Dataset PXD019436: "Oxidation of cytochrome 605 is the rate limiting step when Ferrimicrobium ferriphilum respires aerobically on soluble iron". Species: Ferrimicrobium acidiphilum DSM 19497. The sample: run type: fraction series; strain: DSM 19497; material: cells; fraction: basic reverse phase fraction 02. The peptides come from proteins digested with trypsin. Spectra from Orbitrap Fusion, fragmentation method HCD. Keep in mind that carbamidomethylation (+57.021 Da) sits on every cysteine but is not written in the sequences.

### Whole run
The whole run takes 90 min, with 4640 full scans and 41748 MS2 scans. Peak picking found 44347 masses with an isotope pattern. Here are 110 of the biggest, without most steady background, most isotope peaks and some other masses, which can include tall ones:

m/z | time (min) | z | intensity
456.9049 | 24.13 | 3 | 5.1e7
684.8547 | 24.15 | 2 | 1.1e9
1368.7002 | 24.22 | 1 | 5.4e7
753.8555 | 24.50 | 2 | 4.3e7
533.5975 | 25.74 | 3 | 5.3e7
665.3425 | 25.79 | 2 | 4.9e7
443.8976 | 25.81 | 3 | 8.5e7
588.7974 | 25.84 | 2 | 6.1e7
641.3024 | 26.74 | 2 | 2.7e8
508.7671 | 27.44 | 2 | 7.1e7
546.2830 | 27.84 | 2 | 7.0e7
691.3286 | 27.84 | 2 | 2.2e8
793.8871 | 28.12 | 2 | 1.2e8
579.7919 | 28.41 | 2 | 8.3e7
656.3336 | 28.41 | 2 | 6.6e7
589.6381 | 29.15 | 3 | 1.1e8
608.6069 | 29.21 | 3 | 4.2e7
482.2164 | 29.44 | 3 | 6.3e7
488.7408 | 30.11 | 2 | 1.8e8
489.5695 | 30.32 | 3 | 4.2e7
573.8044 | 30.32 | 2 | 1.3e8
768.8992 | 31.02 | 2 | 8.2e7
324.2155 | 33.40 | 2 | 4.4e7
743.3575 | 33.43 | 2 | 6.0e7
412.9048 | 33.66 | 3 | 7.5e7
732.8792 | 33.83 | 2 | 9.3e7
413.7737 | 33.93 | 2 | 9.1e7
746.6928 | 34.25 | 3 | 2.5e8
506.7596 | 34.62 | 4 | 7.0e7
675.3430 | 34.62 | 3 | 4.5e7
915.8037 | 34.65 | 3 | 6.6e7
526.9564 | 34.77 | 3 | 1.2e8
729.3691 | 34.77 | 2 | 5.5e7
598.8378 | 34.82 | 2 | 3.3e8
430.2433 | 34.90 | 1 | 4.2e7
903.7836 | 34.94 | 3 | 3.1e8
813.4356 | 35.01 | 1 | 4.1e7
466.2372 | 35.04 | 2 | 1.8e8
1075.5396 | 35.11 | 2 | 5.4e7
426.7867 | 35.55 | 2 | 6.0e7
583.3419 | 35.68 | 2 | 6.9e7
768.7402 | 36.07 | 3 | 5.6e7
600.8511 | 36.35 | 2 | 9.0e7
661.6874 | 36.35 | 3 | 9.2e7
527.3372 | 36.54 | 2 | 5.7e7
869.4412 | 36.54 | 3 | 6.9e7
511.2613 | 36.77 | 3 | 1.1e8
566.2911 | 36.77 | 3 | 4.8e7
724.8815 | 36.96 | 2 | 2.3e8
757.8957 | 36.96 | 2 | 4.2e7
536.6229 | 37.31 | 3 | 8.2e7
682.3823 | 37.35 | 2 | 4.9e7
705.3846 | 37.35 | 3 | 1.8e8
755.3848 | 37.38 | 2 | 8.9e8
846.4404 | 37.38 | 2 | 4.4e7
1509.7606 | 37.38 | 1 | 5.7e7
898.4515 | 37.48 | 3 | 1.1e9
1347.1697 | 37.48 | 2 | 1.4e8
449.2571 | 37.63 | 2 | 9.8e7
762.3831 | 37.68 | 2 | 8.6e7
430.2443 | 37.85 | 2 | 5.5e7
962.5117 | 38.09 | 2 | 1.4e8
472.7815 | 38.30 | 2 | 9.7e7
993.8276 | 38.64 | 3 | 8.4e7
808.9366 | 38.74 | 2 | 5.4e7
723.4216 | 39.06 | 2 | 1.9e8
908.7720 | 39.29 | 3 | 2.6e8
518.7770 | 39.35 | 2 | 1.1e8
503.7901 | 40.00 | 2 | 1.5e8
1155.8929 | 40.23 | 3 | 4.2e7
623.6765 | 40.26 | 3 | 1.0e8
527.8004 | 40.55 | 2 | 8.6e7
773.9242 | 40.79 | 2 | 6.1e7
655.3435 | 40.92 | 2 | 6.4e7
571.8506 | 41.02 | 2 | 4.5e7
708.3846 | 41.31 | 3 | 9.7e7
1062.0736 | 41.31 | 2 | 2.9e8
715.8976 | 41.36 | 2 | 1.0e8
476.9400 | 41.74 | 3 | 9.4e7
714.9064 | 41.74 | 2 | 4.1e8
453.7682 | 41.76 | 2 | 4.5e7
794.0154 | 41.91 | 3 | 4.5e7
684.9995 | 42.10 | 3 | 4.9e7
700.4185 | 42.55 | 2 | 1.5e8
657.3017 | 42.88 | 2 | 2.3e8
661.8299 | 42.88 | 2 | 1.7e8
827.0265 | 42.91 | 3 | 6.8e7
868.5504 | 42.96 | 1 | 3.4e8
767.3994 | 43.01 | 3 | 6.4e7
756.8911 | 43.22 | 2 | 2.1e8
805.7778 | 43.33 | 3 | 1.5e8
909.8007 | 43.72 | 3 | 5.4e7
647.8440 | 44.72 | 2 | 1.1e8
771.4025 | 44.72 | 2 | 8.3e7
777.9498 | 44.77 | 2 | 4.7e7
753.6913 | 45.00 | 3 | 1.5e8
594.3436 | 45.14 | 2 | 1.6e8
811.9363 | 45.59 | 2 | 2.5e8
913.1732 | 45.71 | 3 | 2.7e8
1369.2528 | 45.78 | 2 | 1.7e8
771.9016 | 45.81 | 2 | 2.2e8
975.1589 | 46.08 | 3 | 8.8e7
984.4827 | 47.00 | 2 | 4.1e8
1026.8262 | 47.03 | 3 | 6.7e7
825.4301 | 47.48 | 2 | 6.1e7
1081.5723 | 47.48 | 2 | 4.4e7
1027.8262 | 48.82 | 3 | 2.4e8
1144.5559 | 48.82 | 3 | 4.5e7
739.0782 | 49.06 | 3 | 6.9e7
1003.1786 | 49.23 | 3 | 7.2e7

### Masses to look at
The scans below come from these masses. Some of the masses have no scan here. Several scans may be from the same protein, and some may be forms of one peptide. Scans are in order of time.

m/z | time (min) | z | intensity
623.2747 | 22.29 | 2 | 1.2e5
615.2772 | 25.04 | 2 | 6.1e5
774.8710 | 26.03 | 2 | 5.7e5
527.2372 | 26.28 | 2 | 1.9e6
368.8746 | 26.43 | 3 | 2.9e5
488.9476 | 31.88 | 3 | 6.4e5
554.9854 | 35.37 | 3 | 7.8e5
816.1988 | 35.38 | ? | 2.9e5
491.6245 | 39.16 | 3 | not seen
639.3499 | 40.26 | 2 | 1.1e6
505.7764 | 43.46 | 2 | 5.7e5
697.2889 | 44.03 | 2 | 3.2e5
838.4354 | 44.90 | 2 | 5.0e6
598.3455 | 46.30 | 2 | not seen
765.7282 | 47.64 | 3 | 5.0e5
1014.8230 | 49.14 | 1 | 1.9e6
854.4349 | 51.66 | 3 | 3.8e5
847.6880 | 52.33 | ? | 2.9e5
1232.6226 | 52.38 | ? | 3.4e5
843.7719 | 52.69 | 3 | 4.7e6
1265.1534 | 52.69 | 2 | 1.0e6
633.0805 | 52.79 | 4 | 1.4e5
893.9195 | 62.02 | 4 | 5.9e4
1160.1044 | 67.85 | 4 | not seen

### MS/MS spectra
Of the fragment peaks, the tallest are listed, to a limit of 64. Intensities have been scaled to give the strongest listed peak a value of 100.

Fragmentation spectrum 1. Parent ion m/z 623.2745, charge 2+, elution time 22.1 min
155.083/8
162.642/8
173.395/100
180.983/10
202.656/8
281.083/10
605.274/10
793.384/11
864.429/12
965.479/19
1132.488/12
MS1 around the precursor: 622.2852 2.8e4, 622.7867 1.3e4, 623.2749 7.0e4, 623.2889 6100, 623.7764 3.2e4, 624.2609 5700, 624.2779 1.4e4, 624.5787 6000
Peak labels:
mz,ion
965.479,b10
864.429,b9
793.384,b8
281.083,y2
Assignment: IGEVHEGAATM[+15.9949]D 0.80 or something unlisted 0.20

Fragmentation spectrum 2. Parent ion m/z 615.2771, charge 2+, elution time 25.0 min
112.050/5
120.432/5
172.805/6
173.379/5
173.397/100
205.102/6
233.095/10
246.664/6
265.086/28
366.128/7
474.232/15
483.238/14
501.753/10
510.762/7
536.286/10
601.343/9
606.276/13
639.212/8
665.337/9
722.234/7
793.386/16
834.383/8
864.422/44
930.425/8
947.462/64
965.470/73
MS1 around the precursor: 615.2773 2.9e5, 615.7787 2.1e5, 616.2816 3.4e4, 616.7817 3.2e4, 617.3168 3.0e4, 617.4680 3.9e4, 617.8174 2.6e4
Peak labels:
mz,ion
965.470,b10
947.462,b10-H2O
864.422,b9
265.086,y2
793.386,b8
474.232,b10-H2O²⁺
483.238,b10²⁺
606.276,prec-H2O²⁺
536.286,b5
233.095,int(TM)
205.102,int(TM-CO)
Assignment: IGEVHEGAATMD 0.90

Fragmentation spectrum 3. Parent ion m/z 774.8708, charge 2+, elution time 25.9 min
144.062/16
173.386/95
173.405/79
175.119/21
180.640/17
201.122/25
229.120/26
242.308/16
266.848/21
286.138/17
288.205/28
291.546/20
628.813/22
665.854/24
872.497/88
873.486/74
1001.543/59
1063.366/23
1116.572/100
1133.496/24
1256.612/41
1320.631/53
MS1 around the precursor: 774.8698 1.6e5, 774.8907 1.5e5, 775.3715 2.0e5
Peak labels:
mz,ion
1116.572,y10
872.497,y8
1001.543,y9
1320.631,y12
288.205,y2
229.120,b2
201.122,a2
175.119,y1
286.138,b3
Assignment: VEGM[+15.9949]DQ[+0.9840]VGSNQVIR 0.45 or VEGM[+15.9949]DQVGSN[+0.9840]QVIR 0.25 or VEGM[+15.9949]DQVGSNQ[+0.9840]VIR 0.25
These differ only in where the modification sits.

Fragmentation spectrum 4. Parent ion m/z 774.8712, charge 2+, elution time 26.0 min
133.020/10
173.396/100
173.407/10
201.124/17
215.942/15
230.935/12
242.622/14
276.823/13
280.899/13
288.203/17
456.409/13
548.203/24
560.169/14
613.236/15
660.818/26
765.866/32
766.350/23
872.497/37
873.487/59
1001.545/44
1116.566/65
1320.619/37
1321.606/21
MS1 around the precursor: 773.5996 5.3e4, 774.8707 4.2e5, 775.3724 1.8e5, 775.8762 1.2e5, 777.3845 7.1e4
Peak labels:
mz,ion
1116.566,y10
1001.545,y9
872.497,y8
1320.619,y12
765.866,prec-H2O²⁺
660.818,y12²⁺
548.203,b5
201.124,a2
288.203,y2
Assignment: VEGM[+15.9949]DQ[+0.9840]VGSNQVIR 0.55 or VEGM[+15.9949]DQVGSN[+0.9840]QVIR 0.15 or VEGM[+15.9949]DQVGSNQ[+0.9840]VIR 0.10 or something unlisted 0.20
These differ only in where the modification sits.

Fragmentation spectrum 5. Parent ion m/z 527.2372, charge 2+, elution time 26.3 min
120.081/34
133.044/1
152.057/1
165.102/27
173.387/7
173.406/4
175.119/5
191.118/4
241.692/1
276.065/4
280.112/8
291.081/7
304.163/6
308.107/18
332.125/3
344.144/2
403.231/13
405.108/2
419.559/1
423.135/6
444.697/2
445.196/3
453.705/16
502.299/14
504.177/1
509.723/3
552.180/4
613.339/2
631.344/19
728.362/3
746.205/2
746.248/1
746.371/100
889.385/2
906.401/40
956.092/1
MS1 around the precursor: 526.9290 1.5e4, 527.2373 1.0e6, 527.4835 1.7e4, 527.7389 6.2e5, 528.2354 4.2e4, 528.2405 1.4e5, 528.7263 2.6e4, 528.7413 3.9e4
Peak labels:
mz,ion
746.371,y6
906.401,y7
120.081,immonium F
631.344,y5
308.107,b2
453.705,y7²⁺
502.299,y4
403.231,y3
280.112,a2
304.163,y2
423.135,b3
175.119,y1
552.180,b4
276.065,int(CD)
728.362,y6-H2O
445.196,y7-NH3²⁺
405.108,int(CDE)
444.697,y7-H2O²⁺
344.144,int(DEV)
504.177,int(CDEV)
133.044,immonium C(cam)
Assignment: FCDEVVER 0.99

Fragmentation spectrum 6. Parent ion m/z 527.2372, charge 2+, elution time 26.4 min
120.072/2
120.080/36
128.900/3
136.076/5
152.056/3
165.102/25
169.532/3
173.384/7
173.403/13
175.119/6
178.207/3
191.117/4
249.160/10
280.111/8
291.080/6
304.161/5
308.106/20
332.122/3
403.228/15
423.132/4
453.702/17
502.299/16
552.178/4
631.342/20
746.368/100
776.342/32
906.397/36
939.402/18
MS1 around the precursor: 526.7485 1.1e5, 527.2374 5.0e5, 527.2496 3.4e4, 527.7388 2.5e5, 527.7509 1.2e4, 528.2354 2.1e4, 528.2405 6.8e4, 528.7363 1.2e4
The same precursor as scan 5 and at about the same time. Shared peaks include scan 5's y1, y2, y3, y4, y5, y6, y7 and y7²⁺.
Peak labels:
mz,ion
746.368,y6
120.080,immonium F
906.397,y7
308.106,b2
631.342,y5
453.702,y7²⁺
502.299,y4
403.228,y3
280.111,a2
175.119,y1
304.161,y2
552.178,b4
423.132,b3
Assignment: FCDEVVER 0.99

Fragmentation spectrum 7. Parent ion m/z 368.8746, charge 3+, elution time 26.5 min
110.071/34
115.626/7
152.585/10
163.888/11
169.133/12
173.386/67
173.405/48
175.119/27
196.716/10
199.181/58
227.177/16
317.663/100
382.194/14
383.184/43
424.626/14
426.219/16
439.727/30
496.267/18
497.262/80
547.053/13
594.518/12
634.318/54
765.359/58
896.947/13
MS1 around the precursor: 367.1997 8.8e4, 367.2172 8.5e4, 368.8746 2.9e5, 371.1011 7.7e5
Peak labels:
mz,ion
317.663,y5²⁺
497.262,y4
199.181,a2
765.359,y6
634.318,y5
383.184,y6²⁺
110.071,immonium H
439.727,y7²⁺
175.119,y1
496.267,y8²⁺
426.219,y3
227.177,b2
382.194,int(LMH)
Assignment: ILLMHANHR 0.99

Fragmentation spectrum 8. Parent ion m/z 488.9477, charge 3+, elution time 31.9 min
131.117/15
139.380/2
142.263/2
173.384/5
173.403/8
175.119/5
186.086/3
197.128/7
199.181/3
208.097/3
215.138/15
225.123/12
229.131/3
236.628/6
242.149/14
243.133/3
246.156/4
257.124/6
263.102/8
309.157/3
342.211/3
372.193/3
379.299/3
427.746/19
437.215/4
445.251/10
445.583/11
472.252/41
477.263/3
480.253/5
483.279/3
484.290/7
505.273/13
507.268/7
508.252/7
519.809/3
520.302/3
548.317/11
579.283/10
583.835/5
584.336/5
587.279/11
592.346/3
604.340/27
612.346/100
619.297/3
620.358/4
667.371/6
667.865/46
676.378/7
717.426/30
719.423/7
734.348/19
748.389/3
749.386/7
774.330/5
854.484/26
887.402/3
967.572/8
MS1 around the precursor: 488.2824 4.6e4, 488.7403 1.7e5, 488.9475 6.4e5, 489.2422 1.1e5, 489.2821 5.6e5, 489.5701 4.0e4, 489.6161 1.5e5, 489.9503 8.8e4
Peak labels:
mz,ion
612.346,y12²⁺
667.865,y13-NH3²⁺
717.426,y6
604.340,y5
854.484,y7
427.746,y7²⁺
242.149,b2
505.273,y4
225.123,b2-NH3
548.317,y10²⁺
967.572,y8
484.290,y8²⁺
676.378,y13²⁺
257.124,int(QGA)
667.371,y13-H2O²⁺
584.336,y11²⁺ isotope
583.835,y11²⁺
480.253,b6-H2O
175.119,y1
519.809,y9²⁺
186.086,int(QG)
Assignment: LQGAGALHLVTQTR 0.99

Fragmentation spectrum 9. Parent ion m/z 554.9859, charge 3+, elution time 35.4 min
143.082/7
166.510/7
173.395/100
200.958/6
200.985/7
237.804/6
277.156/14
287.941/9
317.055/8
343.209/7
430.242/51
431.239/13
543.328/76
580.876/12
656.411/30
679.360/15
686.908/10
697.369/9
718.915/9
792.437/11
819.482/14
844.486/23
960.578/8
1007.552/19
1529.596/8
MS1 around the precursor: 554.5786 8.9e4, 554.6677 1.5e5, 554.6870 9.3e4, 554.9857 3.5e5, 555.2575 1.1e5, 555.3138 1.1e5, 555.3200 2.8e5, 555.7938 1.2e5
Peak labels:
mz,ion
543.328,y5
430.242,y4
656.411,y6
844.486,b8
1007.552,b9
277.156,int(YL)
819.482,y7
343.209,y3
Assignment: VKEISTSVYLLSPAR 0.90

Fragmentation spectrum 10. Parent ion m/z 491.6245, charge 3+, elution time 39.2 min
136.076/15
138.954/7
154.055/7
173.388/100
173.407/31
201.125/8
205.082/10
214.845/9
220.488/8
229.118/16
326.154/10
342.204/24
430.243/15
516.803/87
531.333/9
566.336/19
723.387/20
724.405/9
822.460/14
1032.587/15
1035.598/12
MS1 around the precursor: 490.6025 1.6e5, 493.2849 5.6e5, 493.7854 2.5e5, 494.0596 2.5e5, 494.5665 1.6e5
Peak labels:
mz,ion
516.803,y10²⁺
342.204,b3
723.387,y7
566.336,y11²⁺
229.118,b2
1032.587,y10
430.243,y4
822.460,y8
201.125,a2
Assignment: LDLVPLVGHVPSAR 0.90

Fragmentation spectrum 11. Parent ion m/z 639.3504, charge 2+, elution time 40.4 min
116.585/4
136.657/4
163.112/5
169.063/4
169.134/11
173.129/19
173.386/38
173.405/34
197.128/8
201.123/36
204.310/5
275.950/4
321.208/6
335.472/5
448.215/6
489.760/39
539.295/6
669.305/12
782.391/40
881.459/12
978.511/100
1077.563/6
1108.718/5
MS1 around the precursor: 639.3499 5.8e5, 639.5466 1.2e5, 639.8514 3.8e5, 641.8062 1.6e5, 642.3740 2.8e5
Peak labels:
mz,ion
978.511,y9
782.391,y7
489.760,y9²⁺
201.123,b2
173.129,a2
669.305,y6
881.459,y8
169.134,int(VP-CO)
197.128,int(VP)
539.295,y10²⁺
Assignment: SLVPVLCGSAFK 0.90

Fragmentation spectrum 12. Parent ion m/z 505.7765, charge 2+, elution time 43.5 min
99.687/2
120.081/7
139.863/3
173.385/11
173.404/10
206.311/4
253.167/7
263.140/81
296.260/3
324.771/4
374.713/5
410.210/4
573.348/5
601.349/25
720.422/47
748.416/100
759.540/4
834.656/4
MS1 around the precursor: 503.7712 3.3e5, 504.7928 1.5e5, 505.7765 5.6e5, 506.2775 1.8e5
Peak labels:
mz,ion
748.416,b6
263.140,y2
720.422,a6
601.349,b5
120.081,immonium F
253.167,b2-NH3
374.713,b6²⁺
410.210,y3
Assignment: LRPAYFPF 0.55 or something unlisted 0.45

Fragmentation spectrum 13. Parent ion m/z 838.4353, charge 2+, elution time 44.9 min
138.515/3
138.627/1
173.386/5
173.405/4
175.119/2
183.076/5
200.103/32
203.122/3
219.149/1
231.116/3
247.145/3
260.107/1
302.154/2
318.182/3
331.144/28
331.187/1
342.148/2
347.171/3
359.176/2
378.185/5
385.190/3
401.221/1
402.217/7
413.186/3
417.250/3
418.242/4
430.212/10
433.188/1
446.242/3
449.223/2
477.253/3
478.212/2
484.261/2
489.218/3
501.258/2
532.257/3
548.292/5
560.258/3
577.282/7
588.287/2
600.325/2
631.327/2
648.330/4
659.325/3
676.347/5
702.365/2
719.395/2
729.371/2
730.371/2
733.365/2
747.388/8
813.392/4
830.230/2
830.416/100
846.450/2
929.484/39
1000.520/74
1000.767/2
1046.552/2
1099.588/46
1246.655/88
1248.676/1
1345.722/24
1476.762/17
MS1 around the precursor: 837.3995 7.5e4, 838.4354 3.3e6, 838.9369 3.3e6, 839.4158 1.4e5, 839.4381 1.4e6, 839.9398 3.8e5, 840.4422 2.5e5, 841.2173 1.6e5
Peak labels:
mz,ion
830.416,y7
1246.655,y11
1000.520,y9
1099.588,y10
929.484,y8
200.103,b2
331.144,b3
1345.722,y12
1476.762,y13
430.212,b4
747.388,b7
577.282,b5
402.217,a4
378.185,int(MVF)
183.076,b2-NH3
676.347,b6
418.242,y4
813.392,y7-NH3
417.250,int(VFVA)
413.186,b4-NH3
477.253,int(MVFV)
231.116,int(MV)
203.122,int(MV-CO)
659.325,b6-NH3
247.145,int(VF)
560.258,b5-NH3
318.182,int(FVA)
359.176,int(QMV)
175.119,y1
733.365,y6
846.450,b8
719.395,a7
729.371,b7-H2O
219.149,int(VF-CO)
260.107,int(QM)
Assignment: AQMVFVAVPWEATAR 0.99

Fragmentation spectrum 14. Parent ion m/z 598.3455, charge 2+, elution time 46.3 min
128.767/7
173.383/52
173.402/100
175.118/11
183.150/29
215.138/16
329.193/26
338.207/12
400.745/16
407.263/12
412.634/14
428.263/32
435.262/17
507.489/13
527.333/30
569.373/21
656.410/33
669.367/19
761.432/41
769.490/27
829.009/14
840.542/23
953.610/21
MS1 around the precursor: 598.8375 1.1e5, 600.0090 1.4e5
Peak labels:
mz,ion
761.432,y7
428.263,y4
527.333,y5
329.193,y3
669.367,b6
435.262,b4
175.118,y1
Assignment: [-17.0265]-QLPIYAVVPGR 0.99

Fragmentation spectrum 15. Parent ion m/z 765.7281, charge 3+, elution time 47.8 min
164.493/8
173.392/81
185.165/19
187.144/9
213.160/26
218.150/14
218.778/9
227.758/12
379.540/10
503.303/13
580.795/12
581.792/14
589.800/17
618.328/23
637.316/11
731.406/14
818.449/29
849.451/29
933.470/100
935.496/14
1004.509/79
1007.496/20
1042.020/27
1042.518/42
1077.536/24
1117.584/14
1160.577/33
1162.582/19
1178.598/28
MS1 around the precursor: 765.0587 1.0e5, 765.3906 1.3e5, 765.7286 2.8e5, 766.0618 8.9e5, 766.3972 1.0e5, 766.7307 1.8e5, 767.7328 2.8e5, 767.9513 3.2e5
Peak labels:
mz,ion
933.470,y8
1004.509,y9
1042.518,y19²⁺ isotope
1160.577,b11-H2O
849.451,b8
818.449,y7
1178.598,b11
1042.020,y19²⁺
213.160,b2
1077.536,b10
618.328,y5
185.165,a2
589.800,b11²⁺
731.406,y6
218.150,y2
1117.584,y10
503.303,y4
580.795,b11-H2O²⁺
Assignment: VLAALEHDPMTLADSLDWVAK 0.99

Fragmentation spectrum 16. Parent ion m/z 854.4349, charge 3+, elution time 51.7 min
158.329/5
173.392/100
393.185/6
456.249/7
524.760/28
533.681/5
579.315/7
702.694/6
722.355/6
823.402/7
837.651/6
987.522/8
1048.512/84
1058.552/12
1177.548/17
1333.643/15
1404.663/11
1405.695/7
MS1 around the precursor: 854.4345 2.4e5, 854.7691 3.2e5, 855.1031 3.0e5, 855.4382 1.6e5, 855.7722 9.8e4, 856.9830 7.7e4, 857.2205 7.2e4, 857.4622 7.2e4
Peak labels:
mz,ion
1048.512,y8
524.760,y8²⁺
1177.548,y9
1333.643,y11
1058.552,b11
1404.663,y12
987.522,b10
456.249,b5
823.402,y6
722.355,y5
393.185,y2
Assignment: VLDGAVAVFDAVAGVEPQTETVW[+31.9898]R 0.40 or something unlisted 0.60

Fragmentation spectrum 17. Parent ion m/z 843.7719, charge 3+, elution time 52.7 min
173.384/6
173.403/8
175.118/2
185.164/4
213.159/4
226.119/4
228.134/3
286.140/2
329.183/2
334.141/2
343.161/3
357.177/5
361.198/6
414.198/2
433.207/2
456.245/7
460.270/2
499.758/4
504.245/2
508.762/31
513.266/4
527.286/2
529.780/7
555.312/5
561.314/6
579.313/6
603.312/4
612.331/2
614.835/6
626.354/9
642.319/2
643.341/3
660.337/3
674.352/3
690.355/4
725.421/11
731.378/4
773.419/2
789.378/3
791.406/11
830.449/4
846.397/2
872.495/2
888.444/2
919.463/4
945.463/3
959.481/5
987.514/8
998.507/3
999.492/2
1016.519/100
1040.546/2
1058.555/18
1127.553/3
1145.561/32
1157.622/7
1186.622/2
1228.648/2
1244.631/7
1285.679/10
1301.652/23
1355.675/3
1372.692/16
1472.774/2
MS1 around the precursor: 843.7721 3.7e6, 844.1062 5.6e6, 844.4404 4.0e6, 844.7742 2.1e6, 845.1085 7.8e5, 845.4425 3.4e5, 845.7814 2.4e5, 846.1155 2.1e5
Peak labels:
mz,ion
1016.519,y8
1145.561,y9
508.762,y8²⁺
1301.652,y11
1058.555,b11
1372.692,y12
725.421,b8
791.406,y6
1285.679,b14
626.354,b7
987.514,b10
1244.631,y10
456.245,b5
1157.622,b12
561.314,y4
361.198,y2
555.312,b6
357.177,int(LDGA)
185.164,a2
919.463,y7
213.159,b2
499.758,y8-H2O²⁺
226.119,int(PQ)
690.355,y5
1127.553,y9-H2O
998.507,y8-H2O
228.134,int(GAV)
1355.675,y12-NH3
343.161,int(DGAV)
1228.648,b13
286.140,int(LDG)
433.207,int(AVFD)
642.319,y11-H2O²⁺
460.270,y3
1040.546,b11-H2O
175.118,y1
334.141,int(FDA)
872.495,b9
999.492,y8-NH3
Assignment: VLDGAVAVFDAVAGVEPQTETVWR 0.99

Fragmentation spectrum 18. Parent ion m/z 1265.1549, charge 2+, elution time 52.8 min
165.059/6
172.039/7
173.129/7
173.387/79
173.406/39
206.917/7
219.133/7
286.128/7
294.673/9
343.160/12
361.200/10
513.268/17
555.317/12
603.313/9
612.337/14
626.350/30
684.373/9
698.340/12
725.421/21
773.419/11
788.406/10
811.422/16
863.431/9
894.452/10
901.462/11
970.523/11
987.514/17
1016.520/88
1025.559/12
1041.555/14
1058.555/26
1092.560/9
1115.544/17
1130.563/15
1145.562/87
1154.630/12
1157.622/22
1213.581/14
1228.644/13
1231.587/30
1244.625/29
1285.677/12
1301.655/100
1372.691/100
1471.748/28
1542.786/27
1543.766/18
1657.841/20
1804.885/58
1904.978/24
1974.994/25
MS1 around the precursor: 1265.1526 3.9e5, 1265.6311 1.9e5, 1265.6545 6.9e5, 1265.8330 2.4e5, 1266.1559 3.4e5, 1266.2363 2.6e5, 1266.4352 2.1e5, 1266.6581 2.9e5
Same neutral mass as scan 17, in a different charge state and at about the same time. Recurring here: scan 17's b13, b14, y2, y8, y9, y10, y11 and y12.
Peak labels:
mz,ion
1301.655,y11
1372.691,y12
1016.520,y8
1145.562,y9
1804.885,y16
626.350,b7
1244.625,y10
1471.748,y13
1542.786,y14
1058.555,b11
1974.994,y18
1157.622,b12
725.421,b8
1657.841,y15
987.514,b10
1228.644,b13
1285.677,b14
555.317,b6
343.160,int(DGAV)
901.462,y7-H2O
361.200,y2
1092.560,y21-H2O²⁺
Assignment: VLDGAVAVFDAVAGVEPQTETVWR 0.99

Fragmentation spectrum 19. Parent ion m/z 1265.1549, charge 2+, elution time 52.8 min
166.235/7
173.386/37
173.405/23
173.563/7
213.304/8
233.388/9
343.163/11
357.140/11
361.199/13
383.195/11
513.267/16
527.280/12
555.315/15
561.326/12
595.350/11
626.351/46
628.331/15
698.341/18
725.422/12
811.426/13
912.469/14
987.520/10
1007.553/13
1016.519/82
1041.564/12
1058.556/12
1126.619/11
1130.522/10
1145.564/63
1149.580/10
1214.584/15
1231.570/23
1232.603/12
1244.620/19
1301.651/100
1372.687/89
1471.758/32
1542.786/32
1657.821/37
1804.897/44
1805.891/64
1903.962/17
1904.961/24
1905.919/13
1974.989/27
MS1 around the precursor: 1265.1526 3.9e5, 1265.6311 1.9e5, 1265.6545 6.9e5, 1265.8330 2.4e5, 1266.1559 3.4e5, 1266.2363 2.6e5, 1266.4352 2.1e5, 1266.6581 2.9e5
Same precursor as scan 18 and at about the same time. The peaks in common include that scan's y10, y11, y12, y13, y14, y15, y16 and y18.
Peak labels:
mz,ion
1301.651,y11
1372.687,y12
1016.519,y8
1805.891,y16 isotope
1145.564,y9
626.351,b7
1804.897,y16
1657.821,y15
1542.786,y14
1471.758,y13
1974.989,y18
1904.961,y17 isotope
1244.620,y10
1903.962,y17
555.315,b6
361.199,y2
725.422,b8
1058.556,b11
383.195,int(GVEP)
343.163,int(DGAV)
987.520,b10
Assignment: VLDGAVAVFDAVAGVEPQTETVWR 0.99

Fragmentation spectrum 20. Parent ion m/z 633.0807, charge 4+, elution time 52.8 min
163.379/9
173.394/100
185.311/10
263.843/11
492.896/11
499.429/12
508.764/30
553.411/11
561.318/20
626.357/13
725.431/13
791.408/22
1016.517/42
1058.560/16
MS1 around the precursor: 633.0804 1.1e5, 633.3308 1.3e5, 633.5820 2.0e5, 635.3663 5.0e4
Same neutral mass as scan 17, at another charge and at about the same time. Recurring here: that scan's b7, b8, b11, y4, y6, y8 and y8²⁺.
Peak labels:
mz,ion
1016.517,y8
508.764,y8²⁺
791.408,y6
561.318,y4
1058.560,b11
725.431,b8
626.357,b7
Assignment: VLDGAVAVFDAVAGVEPQTETVWR 0.90

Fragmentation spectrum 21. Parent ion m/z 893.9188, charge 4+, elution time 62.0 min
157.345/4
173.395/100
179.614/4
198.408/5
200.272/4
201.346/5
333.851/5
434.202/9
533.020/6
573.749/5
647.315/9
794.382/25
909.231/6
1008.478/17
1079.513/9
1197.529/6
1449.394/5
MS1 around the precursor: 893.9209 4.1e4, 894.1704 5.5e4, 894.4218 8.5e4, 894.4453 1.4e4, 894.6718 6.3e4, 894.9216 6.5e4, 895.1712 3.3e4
Peak labels:
mz,ion
794.382,y7
1008.478,y9
434.202,y4
1079.513,y10
647.315,y6
Assignment: AASEVALEGMGTTLTMALVDANESMADVFNVGDSR 0.60 or something unlisted 0.40

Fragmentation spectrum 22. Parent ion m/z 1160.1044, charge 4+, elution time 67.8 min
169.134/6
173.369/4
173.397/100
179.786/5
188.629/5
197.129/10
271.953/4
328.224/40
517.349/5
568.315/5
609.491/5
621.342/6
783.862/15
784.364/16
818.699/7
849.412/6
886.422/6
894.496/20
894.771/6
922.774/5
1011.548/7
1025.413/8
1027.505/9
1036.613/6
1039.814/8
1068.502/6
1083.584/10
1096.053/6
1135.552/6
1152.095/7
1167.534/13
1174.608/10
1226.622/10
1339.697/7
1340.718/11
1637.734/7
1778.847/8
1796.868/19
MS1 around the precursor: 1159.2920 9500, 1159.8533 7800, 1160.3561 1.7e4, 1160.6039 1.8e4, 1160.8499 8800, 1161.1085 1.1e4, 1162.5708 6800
Peak labels: none made
Assignment: not identified

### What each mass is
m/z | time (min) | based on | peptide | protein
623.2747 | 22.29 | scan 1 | IGEVHEGAATM[+15.9949]D (uncertain) | fusA2, if the peptide is right
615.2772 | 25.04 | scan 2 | IGEVHEGAATMD | fusA2
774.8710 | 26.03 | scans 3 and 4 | VEGM[+15.9949]DQ[+0.9840]VGSNQVIR (uncertain) | fusA2, if the peptide is right
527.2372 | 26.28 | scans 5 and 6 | FCDEVVER | pheS
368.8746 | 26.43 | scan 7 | ILLMHANHR | fusA2
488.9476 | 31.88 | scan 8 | LQGAGALHLVTQTR | pheS
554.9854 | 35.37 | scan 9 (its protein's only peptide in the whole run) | VKEISTSVYLLSPAR | sepF (rests on one peptide)
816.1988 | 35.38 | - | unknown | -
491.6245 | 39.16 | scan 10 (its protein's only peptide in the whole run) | LDLVPLVGHVPSAR | Magnesium transporter MgtE (A0A0D8FXD7) (rests on one peptide)
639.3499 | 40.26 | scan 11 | SLVPVLCGSAFK | fusA2
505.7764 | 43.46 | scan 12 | LRPAYFPF (uncertain) | pheS, if the peptide is right
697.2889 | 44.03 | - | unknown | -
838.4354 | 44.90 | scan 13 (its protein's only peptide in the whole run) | AQMVFVAVPWEATAR | NADP oxidoreductase coenzyme F420-dependent (A0A0D8FX97) (rests on one peptide)
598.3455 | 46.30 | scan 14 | [-17.0265]-QLPIYAVVPGR | pheS
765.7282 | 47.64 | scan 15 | VLAALEHDPMTLADSLDWVAK | dop
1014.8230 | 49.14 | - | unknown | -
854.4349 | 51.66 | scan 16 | VLDGAVAVFDAVAGVEPQTETVW[+31.9898]R (only a guess) | fusA2, if the peptide is right
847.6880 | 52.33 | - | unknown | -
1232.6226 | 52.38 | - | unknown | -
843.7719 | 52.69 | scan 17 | VLDGAVAVFDAVAGVEPQTETVWR | fusA2
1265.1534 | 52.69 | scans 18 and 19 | VLDGAVAVFDAVAGVEPQTETVWR | fusA2
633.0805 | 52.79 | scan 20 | VLDGAVAVFDAVAGVEPQTETVWR | fusA2
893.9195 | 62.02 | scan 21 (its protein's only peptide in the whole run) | AASEVALEGMGTTLTMALVDANESMADVFNVGDSR (uncertain) | stp2, if the peptide is right (rests on one peptide)
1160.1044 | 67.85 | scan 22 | unknown | -

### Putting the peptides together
- Scans 2, 3, 7, 11, 17, 18, 19 and 20: 5 peptides of Elongation factor G (fusA2, A0A0D8FXL9). These scans cover residues 42-53, 100-123, 254-265, 356-364 and 632-645 of its 695 residues. Scans 1, 4 and 16 may belong here too.
- Scans 5, 6, 8 and 14: 3 peptides of Phenylalanine--tRNA ligase alpha subunit (pheS, A0A0D8FTR1). These scans cover residues 14-21, 110-123 and 196-206 of its 356 residues. Scan 12 may belong here too.